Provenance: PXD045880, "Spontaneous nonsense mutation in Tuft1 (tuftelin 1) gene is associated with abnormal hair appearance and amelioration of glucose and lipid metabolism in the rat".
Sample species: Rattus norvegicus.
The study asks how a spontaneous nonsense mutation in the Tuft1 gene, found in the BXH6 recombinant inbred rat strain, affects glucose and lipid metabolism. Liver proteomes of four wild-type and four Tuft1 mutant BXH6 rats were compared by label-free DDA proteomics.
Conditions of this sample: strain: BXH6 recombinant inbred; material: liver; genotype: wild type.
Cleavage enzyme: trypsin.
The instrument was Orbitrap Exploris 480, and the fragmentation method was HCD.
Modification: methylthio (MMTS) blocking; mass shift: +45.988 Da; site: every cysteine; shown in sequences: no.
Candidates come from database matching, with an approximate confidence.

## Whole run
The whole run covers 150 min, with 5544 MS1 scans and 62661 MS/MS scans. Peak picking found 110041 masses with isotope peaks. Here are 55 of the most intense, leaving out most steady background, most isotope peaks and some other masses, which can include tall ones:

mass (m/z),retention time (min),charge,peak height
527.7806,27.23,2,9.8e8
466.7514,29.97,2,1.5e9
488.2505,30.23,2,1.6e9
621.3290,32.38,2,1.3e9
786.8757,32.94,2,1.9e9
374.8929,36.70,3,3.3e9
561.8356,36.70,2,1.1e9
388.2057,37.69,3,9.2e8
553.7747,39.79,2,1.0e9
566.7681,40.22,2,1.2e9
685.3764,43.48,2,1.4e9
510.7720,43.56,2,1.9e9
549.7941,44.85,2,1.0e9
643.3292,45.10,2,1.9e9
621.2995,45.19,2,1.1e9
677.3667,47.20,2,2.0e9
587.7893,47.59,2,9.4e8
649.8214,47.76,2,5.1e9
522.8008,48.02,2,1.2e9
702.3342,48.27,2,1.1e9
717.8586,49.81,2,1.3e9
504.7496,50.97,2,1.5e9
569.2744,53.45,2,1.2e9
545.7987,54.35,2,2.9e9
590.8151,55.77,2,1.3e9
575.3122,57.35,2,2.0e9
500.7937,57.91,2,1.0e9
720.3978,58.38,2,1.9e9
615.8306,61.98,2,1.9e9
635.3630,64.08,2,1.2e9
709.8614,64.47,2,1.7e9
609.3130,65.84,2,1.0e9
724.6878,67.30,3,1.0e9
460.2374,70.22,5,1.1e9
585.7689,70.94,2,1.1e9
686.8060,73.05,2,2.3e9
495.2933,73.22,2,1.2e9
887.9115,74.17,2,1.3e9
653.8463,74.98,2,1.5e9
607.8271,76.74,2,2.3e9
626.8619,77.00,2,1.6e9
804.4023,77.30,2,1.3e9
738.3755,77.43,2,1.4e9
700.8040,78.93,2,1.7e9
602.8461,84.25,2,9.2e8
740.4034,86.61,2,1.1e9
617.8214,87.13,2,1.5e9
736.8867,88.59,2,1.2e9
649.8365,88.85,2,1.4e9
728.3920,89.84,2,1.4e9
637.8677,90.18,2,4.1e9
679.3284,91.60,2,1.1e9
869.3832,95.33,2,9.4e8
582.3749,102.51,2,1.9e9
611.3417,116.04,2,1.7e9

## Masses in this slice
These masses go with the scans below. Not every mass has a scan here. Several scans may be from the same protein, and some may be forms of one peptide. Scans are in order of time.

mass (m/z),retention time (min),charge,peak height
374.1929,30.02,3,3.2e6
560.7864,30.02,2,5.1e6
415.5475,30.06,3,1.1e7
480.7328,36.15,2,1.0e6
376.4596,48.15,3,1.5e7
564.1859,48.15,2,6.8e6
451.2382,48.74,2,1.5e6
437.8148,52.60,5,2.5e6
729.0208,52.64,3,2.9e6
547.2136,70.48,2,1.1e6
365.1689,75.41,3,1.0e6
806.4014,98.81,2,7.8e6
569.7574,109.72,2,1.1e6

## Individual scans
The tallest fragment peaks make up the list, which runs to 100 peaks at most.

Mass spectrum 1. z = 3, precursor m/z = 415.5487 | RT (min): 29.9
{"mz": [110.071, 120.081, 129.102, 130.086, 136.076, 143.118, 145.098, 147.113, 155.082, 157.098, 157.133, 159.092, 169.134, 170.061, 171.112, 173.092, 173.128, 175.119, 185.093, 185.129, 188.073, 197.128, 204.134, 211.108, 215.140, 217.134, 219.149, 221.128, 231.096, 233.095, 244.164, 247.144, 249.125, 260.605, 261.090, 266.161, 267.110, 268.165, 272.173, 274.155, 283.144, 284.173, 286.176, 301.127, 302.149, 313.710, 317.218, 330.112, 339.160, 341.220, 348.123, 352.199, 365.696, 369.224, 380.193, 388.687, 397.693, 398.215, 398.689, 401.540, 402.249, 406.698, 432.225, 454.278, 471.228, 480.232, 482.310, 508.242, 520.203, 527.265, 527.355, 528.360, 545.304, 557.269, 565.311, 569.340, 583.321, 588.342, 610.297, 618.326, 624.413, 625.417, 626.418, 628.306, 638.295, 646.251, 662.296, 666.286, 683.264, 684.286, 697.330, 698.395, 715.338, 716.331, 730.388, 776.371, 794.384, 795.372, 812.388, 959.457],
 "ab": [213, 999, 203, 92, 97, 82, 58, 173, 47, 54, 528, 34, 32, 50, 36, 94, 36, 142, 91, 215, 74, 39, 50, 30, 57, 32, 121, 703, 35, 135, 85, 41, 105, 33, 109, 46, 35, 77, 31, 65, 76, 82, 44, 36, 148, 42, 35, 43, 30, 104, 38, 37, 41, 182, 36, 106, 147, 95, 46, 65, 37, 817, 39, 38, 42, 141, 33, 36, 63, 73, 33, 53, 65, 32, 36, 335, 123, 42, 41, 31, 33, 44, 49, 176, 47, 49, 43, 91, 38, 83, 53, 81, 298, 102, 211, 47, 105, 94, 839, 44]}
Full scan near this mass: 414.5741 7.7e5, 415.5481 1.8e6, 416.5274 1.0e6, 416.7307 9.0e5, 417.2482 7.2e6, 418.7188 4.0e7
Ranking: {"LATFPSTENHK": "secure, 99%"}
Protein: 1,5-anhydro-D-fructose reductase (Akr1e2, Q5U1Y4)
Interpreted peaks: immonium H 110.071, immonium F 120.081, y1-H2O 129.102, y1-NH3 130.086, int. AT-CO 145.098, y1 147.113, int. AT-H2O 155.082, int. PS-CO 157.098, a2 157.133, int. AT 173.092, int. PS 185.093, b2 185.129, int. TF-CO 221.128, int. TE 231.096, int. TF 249.125, y2-H2O 266.161, b3-H2O 268.165, y2 284.173, b3 286.176, y7-H2O++ 397.693, y3 398.215, y7++ 406.698, y8-H2O++ 471.228, y8++ 480.232, y10-H2O++ 557.269, y5-H2O 610.297, y5 628.306, int. PSTENH 666.286, y6-H2O 697.330, y6 715.338, y7-H2O 794.384, y7 812.388, y8 959.457

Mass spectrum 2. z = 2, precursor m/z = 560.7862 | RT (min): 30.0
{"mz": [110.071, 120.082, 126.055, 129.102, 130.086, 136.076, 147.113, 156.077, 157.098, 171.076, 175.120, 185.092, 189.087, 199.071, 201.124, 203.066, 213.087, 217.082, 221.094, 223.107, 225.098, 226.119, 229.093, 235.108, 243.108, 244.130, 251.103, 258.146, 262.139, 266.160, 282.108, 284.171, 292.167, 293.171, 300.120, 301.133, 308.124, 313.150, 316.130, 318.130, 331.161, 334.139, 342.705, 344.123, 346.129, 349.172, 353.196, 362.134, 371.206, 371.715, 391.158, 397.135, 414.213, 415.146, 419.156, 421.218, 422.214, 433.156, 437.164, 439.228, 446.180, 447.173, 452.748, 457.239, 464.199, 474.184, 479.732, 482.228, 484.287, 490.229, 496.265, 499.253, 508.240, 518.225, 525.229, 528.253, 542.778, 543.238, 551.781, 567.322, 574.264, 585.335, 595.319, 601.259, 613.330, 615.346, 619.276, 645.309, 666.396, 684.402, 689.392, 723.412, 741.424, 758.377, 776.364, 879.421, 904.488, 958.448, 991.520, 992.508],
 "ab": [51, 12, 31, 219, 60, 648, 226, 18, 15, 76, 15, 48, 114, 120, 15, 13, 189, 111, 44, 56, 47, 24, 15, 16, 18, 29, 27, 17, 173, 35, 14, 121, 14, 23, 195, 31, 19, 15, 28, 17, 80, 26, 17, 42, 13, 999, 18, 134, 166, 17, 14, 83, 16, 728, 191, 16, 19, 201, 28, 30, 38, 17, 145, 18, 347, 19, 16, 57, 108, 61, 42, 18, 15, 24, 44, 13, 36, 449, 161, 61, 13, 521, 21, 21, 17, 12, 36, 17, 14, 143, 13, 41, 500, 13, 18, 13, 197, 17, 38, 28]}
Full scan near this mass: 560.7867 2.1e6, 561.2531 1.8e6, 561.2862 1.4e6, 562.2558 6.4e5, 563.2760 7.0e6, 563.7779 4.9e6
Ranking: {"ESYGVTLSHK": "secure, 99%"}
Protein: OCIA domain-containing protein 1 (Ociad1, Q5XIG4)
Interpreted peaks: immonium H 110.071, y1-H2O 129.102, y1-NH3 130.086, immonium Y 136.076, y1 147.113, int. GV 157.098, a2 189.087, b2-H2O 199.071, int. VT 201.124, b2 217.082, int. YG 221.094, int. SY-CO 223.107, int. SH 225.098, int. SY 251.103, int. GVT 258.146, y2-H2O 266.160, y2 284.171, y5++ 293.171, int. SYG 308.124, y6++ 342.705, y3-H2O 353.196, b3-H2O 362.134, y3 371.206, b4-H2O 419.156, b4 437.164, int. TLSH 439.228, y8++ 452.748, y4 484.287, y9++ 496.265, b5-H2O 518.225, precursor-H2O++ 551.781, y5-H2O 567.322, y5 585.335, b6-H2O 619.276, y6-H2O 666.396, y6 684.402, y7-H2O 723.412, y7 741.424, y8 904.488, y9 991.520

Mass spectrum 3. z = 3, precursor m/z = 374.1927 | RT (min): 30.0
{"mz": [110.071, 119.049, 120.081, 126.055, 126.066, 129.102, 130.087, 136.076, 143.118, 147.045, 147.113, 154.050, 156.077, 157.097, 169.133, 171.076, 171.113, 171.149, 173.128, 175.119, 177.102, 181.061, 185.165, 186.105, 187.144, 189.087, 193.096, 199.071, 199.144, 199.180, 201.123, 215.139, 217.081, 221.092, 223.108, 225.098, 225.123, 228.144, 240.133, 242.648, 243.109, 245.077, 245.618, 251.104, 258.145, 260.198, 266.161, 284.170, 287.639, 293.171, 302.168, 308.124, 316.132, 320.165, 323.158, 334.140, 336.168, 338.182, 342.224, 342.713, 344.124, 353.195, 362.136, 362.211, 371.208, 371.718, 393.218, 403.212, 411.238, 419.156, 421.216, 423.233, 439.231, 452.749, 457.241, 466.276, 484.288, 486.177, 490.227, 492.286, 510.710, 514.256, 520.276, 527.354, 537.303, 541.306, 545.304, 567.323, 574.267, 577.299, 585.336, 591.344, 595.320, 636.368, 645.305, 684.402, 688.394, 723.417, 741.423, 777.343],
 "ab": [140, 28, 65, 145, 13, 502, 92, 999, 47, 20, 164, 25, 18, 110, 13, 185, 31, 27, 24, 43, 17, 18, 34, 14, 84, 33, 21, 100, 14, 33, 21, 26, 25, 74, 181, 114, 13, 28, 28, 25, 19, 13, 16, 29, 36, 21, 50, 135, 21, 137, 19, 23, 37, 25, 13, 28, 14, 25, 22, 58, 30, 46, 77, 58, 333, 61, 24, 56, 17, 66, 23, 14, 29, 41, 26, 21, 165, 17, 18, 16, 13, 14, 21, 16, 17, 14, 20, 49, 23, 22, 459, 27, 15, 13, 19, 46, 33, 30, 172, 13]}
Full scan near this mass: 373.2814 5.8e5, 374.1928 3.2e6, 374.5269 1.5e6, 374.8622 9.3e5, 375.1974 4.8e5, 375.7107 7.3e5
Same neutral mass as scan 2, at another charge and at about the same time. Recurring here: that scan's y2, y3, y4, y5, y5++, y6, y7 and y8++.
Ranking: {"ESYGVTLSHK": "secure, 99%"}
Protein: OCIA domain-containing protein 1 (Ociad1, Q5XIG4)
Interpreted peaks: immonium H 110.071, y1-H2O 129.102, y1-NH3 130.087, immonium Y 136.076, y1 147.113, int. GV 157.097, int. VT-CO 173.128, y3-H2O++ 177.102, y3++ 186.105, int. TL-CO 187.144, a2 189.087, int. YG-CO 193.096, b2-H2O 199.071, int. VT 201.123, int. TL 215.139, b2 217.081, int. YG 221.092, int. SY-CO 223.108, int. SH 225.098, int. GVT-H2O 240.133, y4++ 242.648, int. SY 251.104, int. GVT 258.145, y2-H2O 266.161, y2 284.170, y5++ 293.171, y8+++ 302.168, int. SYG 308.124, int. LSH 338.182, y3-H2O 353.195, b3-H2O 362.136, y7-H2O++ 362.211, y3 371.208, b4-H2O 419.156, int. TLSH 439.231, y8++ 452.749, y4-H2O 466.276, y4 484.288, y5-H2O 567.323, y5 585.336, y6 684.402, y7-H2O 723.417, y7 741.423

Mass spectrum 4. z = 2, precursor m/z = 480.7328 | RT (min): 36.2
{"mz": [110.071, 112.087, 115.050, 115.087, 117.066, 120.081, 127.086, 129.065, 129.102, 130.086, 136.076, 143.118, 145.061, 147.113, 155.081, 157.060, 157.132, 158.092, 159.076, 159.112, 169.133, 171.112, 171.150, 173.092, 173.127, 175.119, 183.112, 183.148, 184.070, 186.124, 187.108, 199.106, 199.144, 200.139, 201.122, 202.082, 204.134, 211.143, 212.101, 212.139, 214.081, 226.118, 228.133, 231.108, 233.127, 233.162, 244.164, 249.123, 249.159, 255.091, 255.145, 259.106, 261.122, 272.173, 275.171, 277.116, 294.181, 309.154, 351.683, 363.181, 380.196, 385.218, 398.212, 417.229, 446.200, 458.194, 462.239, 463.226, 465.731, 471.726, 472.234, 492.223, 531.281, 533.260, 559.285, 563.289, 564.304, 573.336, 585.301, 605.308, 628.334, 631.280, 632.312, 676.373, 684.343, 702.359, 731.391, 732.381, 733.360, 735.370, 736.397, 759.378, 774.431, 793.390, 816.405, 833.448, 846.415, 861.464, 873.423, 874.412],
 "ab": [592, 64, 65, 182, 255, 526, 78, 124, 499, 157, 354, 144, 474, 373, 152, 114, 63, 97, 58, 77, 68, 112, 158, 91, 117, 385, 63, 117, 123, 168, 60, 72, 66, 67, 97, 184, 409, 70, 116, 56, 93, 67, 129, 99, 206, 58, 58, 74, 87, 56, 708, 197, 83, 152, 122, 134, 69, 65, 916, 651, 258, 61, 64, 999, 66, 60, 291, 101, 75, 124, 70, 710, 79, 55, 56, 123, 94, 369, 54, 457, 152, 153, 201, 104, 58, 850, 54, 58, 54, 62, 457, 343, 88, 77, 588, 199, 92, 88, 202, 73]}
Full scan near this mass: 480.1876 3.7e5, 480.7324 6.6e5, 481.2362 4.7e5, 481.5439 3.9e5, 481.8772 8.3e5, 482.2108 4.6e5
Ranking: {"SGGGPLEGMR": "secure, 99%"}
Protein: Poly [ADP-ribose] polymerase (Parp10, A0A8I6AH37)
Interpreted peaks: immonium R-NH3 112.087, a2 117.066, b2 145.061, y1-NH3 158.092, y1 175.119, b3-H2O 184.070, b3 202.082, int. GGP 212.101, a4 231.108, b4 259.106, y6++ 351.683, y3 363.181, y7++ 380.196, precursor-H2O++ 471.726, y4 492.223, y5 605.308, y6-H2O 684.343, y6 702.359, y7 759.378, y8 816.405, y9 873.423

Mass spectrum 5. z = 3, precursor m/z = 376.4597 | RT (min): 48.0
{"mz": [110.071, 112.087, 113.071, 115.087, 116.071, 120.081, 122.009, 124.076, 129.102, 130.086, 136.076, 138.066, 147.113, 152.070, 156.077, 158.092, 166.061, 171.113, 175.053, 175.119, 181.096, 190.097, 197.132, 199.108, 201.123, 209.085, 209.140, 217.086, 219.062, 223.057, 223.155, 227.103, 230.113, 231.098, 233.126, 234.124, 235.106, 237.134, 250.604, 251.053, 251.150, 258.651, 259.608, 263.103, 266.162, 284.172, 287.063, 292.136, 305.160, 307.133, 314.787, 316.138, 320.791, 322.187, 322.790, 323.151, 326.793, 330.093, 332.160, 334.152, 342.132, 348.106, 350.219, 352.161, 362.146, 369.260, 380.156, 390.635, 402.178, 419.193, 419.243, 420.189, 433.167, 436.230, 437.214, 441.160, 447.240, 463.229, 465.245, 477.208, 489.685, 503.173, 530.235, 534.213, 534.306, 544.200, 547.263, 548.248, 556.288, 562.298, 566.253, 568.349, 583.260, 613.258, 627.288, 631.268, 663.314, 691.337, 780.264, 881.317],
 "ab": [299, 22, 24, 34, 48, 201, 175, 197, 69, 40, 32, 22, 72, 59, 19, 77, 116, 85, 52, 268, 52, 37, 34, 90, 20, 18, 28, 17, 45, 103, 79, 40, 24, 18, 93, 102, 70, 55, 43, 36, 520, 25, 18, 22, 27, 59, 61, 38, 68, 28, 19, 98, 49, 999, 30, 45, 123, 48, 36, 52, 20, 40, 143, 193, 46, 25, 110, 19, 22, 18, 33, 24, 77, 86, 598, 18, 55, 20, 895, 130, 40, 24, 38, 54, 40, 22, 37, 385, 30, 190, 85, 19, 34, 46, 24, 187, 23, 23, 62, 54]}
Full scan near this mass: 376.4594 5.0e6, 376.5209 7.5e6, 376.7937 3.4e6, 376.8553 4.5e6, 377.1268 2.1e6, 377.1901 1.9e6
Ranking: {"CPTCPTCHK": "secure, 99%"}
Protein: Ig gamma-2B chain C region (Igh-1a, P20761)
Interpreted peaks: immonium H 110.071, a1 122.009, y1-H2O 129.102, y1-NH3 130.086, y1 147.113, y3++ 217.086, a2 219.062, y2-H2O 266.162, y2 284.172, y5-H2O++ 307.133, y5++ 316.138, y8+++ 326.793, b3-H2O 330.093, b3 348.106, y6++ 390.635, y3 433.167, y7++ 441.160, y8++ 489.685, y4 534.213, y5-H2O 613.258, y5 631.268, y6 780.264, y7 881.317
Probable second peptide in the scan: LHVDPENFR, charge 3, m/z 376.19; its peaks: y1 175.119, b2 251.150, y2 322.187, b3 350.219, y3 436.230, b4 465.245, b5 562.298, b6 691.337

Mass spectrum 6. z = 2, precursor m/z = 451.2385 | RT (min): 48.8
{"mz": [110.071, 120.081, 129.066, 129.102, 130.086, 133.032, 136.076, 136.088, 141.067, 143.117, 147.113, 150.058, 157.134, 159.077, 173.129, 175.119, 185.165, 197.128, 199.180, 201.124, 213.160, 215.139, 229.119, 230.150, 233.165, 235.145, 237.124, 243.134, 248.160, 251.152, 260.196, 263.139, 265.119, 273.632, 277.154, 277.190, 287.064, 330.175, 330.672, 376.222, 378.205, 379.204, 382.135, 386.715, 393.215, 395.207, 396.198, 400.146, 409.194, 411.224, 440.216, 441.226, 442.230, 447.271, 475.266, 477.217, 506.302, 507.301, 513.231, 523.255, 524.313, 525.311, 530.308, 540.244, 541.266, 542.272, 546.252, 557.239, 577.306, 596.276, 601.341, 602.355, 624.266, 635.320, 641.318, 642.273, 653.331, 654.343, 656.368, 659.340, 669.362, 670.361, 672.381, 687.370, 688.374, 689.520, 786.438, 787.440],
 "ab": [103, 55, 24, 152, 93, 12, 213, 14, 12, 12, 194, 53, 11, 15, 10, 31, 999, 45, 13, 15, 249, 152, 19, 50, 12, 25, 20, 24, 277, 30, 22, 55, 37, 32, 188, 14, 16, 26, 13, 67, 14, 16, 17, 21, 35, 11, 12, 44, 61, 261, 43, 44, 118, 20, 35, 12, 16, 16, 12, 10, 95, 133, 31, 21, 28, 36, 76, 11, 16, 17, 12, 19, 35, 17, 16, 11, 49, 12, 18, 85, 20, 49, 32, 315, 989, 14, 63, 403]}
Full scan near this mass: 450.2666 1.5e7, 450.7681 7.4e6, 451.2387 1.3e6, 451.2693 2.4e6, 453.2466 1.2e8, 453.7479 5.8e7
Ranking: {"EILHCLK": "secure, 99%"}
Protein: tRNA (cytosine(34)-C(5))-methyltransferase (Nsun2, D4A3S8)
Interpreted peaks: immonium H 110.071, y1-H2O 129.102, y1-NH3 130.086, y1 147.113, a2 215.139, b2 243.134, y2 260.196, y4-NH3++ 265.119, y4++ 273.632, y5++ 330.175, y6-NH3++ 378.205, y6++ 386.715, y3 409.194, precursor-H2O++ 442.230, b4-H2O 475.266, y4 546.252, b5-H2O 624.266, b5 642.273, y5 659.340

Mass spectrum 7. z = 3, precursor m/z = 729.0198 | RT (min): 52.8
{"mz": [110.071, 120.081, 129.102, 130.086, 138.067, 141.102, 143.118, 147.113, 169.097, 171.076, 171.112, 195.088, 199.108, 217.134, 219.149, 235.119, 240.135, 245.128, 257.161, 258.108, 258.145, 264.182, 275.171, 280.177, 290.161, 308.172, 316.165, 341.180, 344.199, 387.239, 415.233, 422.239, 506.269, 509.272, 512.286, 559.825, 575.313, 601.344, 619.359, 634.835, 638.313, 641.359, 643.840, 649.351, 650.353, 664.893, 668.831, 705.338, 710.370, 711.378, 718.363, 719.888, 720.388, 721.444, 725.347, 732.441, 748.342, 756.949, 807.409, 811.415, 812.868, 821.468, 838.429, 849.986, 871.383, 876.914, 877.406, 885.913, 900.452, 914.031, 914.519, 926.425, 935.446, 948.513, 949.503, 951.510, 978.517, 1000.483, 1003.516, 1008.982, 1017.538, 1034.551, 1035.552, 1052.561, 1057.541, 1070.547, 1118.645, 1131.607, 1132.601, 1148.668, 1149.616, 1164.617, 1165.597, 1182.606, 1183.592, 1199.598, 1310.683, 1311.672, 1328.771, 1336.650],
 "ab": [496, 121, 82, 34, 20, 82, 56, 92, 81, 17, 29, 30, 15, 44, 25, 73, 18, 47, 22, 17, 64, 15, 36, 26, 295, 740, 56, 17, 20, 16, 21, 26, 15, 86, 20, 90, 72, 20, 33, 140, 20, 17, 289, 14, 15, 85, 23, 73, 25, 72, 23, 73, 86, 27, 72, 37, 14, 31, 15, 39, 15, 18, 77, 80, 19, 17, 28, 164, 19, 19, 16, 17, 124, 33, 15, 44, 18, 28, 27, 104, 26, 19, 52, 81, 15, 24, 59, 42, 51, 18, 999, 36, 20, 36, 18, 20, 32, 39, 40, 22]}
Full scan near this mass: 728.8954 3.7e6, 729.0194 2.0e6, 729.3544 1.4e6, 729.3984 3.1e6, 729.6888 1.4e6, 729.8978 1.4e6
Ranking: {"APFVCSVVHEGLHNHHVEK": "secure, 99%"}
Protein: Ig gamma-2B chain C region (Igh-1a, P20761)
Interpreted peaks: immonium H 110.071, immonium F 120.081, y1-H2O 129.102, y1-NH3 130.086, a2 141.102, y1 147.113, b2 169.097, y2-H2O 258.145, b3 316.165, int. PFV 344.199, a4 387.239, b4 415.233, y4 512.286, y5 649.351, y11++ 668.831, y18+++ 705.338, y12++ 718.363, y14++ 811.415, y15-H2O++ 876.914, y15-NH3++ 877.406, y15++ 885.913, y7 900.452, y16++ 935.446, y17++ 1008.982, y9 1070.547, y10 1199.598, y11 1336.650
Probable second peptide in the scan: GIHPTIISESFQK, charge 2, m/z 728.90; its peaks: b2 171.112, y2 275.171, b3 308.172, y3 422.239, b5 506.269, y4 509.272, b6 619.359, y5 638.313, y6 725.347, b7 732.441, y7 838.429, b9 948.513, y8 951.510, b10 1035.552, y9 1052.561, y10 1149.616, b12 1310.683

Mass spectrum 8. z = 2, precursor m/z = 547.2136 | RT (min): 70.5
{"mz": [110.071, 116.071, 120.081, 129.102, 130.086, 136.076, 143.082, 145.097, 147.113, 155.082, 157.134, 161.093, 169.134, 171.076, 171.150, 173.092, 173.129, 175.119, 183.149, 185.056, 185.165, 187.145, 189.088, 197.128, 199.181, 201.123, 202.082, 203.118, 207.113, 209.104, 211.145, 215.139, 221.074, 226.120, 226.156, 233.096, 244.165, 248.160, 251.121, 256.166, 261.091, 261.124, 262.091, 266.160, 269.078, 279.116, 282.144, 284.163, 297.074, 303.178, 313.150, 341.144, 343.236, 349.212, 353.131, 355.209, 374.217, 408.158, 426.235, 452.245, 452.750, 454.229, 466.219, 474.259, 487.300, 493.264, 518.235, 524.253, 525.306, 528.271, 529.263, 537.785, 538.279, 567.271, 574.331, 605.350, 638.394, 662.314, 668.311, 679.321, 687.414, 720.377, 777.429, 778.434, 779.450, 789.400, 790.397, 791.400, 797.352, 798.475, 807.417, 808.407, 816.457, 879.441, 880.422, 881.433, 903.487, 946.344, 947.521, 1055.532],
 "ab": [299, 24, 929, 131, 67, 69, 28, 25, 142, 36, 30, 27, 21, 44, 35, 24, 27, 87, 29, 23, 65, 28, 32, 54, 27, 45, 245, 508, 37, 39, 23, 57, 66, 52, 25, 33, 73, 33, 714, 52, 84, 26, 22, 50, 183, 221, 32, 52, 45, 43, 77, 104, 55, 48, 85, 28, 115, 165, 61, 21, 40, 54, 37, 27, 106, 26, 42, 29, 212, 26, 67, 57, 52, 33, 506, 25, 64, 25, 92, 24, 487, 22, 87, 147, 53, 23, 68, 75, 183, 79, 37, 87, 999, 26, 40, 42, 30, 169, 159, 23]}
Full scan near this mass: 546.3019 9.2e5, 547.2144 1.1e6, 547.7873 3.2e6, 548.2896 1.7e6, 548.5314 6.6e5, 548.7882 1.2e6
Ranking: {"FCETTIGCK": "secure, 99%"}
Protein: Glycerol-3-phosphate dehydrogenase [NAD(+)], cytoplasmic (Gpd1, O35077)
Interpreted peaks: immonium F 120.081, y1-H2O 129.102, y1-NH3 130.086, y1 147.113, a2 269.078, b2 297.074, y3 353.131, y4 466.219, y5 567.271, y6 668.311, y7 797.352, y8 946.344

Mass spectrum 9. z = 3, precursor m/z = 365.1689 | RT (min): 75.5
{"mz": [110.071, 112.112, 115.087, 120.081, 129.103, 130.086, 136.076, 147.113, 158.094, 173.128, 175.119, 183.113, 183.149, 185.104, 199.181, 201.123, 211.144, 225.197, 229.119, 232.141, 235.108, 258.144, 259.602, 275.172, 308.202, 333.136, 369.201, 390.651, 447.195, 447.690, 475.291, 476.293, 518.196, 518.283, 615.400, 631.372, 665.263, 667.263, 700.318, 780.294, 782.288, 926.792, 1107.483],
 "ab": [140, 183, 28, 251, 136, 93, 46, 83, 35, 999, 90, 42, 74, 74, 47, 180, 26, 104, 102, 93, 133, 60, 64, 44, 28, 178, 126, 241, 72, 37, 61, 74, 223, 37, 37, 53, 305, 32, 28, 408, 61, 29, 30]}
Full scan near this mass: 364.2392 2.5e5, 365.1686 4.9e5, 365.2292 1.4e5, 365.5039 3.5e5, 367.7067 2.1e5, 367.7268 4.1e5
Ranking: {"SLIDFCHGR": "secure, 99%"}
Protein: 1,5-anhydro-D-fructose reductase (Akr1e2, Q5U1Y4)
Interpreted peaks: immonium H 110.071, immonium F 120.081, y1-NH3 158.094, a2 173.128, y1 175.119, b2-H2O 183.113, y3++ 185.104, b2 201.123, int. ID 229.119, y2 232.141, y4++ 259.602, y5++ 333.136, y3 369.201, y6++ 390.651, y7++ 447.195, y4 518.196, y5 665.263, y6 780.294

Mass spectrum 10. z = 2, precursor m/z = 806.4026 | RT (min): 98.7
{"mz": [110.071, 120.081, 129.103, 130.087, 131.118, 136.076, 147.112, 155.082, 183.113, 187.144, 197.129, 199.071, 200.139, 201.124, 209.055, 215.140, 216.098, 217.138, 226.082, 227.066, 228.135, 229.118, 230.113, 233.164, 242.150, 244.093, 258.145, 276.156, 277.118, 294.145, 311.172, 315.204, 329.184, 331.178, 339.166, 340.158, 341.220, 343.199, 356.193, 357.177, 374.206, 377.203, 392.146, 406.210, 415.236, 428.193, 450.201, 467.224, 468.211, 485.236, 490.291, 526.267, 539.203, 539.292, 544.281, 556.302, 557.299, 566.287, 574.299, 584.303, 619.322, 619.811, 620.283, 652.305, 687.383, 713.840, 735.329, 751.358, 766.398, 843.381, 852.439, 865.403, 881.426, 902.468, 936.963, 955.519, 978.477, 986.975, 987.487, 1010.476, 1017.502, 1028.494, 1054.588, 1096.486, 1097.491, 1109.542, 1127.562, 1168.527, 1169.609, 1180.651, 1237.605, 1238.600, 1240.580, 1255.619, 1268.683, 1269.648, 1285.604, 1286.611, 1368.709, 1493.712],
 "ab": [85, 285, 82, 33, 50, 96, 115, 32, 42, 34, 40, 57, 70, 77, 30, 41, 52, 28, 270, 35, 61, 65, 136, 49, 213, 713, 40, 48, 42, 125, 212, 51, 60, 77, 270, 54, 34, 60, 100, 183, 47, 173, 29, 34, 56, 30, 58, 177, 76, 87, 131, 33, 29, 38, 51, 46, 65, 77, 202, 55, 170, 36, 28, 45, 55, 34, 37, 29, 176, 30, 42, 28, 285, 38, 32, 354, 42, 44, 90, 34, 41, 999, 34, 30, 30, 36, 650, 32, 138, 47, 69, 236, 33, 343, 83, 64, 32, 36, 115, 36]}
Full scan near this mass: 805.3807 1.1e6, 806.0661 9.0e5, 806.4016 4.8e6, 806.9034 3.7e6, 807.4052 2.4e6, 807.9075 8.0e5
Ranking: {"ENIQVFDFELTEK": "secure, 99%"}
Protein: 1,5-anhydro-D-fructose reductase (Akr1e2, Q5U1Y4)
Interpreted peaks: immonium F 120.081, y1-H2O 129.103, y1-NH3 130.087, y1 147.112, int. LT-CO 187.144, int. LT-H2O 197.129, int. NI-CO 200.139, int. LT 215.140, a2 216.098, b2-H2O 226.082, b2-NH3 227.066, int. NI 228.135, int. IQ 242.150, b2 244.093, y2-H2O 258.145, y2 276.156, int. FE 277.118, a3 329.184, b3-H2O 339.166, int. IQV 341.220, int. NIQ 356.193, b3 357.177, y3 377.203, int. DFE 392.146, b4-H2O 467.224, b4-NH3 468.211, b4 485.236, y4 490.291, b5 584.303, y6 766.398, y7 881.426, y8-H2O 1010.476, y8 1028.494, y9-H2O 1109.542, y9 1127.562, y10-H2O 1237.605, y10-NH3 1238.600, y10 1255.619, y11 1368.709

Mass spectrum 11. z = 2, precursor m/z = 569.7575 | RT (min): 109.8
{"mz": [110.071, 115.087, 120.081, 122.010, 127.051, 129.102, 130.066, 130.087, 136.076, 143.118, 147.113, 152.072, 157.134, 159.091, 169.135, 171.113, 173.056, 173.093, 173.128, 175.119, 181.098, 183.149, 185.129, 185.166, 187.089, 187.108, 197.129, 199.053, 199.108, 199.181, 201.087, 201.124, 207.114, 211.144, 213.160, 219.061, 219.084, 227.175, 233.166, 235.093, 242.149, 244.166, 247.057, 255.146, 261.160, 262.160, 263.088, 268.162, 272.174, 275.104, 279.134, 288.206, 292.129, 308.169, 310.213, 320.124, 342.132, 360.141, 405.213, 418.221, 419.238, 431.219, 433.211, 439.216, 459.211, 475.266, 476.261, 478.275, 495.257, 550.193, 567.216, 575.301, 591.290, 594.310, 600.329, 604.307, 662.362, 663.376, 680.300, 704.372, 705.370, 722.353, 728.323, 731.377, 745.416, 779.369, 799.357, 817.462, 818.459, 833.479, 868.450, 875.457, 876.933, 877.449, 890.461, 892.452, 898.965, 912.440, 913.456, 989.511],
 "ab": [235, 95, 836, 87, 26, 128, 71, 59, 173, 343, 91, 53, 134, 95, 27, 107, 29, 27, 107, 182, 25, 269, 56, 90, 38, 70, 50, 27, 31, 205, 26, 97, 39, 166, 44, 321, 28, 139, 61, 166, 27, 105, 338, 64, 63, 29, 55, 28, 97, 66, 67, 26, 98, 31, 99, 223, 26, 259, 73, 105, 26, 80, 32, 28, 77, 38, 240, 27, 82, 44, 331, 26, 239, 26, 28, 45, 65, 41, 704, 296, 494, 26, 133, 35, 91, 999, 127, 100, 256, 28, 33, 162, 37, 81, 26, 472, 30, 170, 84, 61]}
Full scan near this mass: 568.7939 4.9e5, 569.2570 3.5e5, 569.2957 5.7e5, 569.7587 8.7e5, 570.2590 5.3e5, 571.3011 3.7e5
Ranking: {"CPIVLCGWR": "secure, 99%"}
Protein: tRNA (cytosine(34)-C(5))-methyltransferase (Nsun2, D4A3S8)
Interpreted peaks: a1 122.010, immonium W 159.091, y1 175.119, a2 219.061, b2 247.057, int. PIV 310.213, b3-H2O 342.132, b3 360.141, y3 418.221, b4 459.211, y8++ 495.257, y4-NH3 550.193, y4 567.216, y5 680.300, y6 779.369, y7 892.452, y8 989.511

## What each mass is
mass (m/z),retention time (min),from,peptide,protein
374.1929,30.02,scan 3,ESYGVTLSHK,Ociad1
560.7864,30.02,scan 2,ESYGVTLSHK,Ociad1
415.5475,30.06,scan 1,LATFPSTENHK,Akr1e2
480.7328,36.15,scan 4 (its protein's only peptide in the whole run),SGGGPLEGMR,Parp10 (rests on one peptide)
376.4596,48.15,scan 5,CPTCPTCHK,Igh-1a
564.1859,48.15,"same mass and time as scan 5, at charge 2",CPTCPTCHK,Igh-1a
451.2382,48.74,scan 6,EILHCLK,Nsun2
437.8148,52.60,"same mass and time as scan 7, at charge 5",APFVCSVVHEGLHNHHVEK,Igh-1a
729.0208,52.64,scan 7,APFVCSVVHEGLHNHHVEK,Igh-1a
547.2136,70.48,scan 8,FCETTIGCK,Gpd1
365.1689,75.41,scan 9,SLIDFCHGR,Akr1e2
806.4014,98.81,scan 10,ENIQVFDFELTEK,Akr1e2
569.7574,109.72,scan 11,CPIVLCGWR,Nsun2

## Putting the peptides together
- Scans 1, 9 and 10: 3 peptides of 1,5-anhydro-D-fructose reductase (Akr1e2, Q5U1Y4). These scans cover residues 186-194, 257-269 and 283-293 of its 301 residues.
- Scans 5 and 7: 2 peptides of Ig gamma-2B chain C region (Igh-1a, P20761). These scans cover residues 106-114 and 307-325 of its 333 residues.
- Scans 6 and 11: 2 peptides of tRNA (cytosine(34)-C(5))-methyltransferase (Nsun2, D4A3S8). These scans cover residues 114-120 and 697-705 of its 782 residues.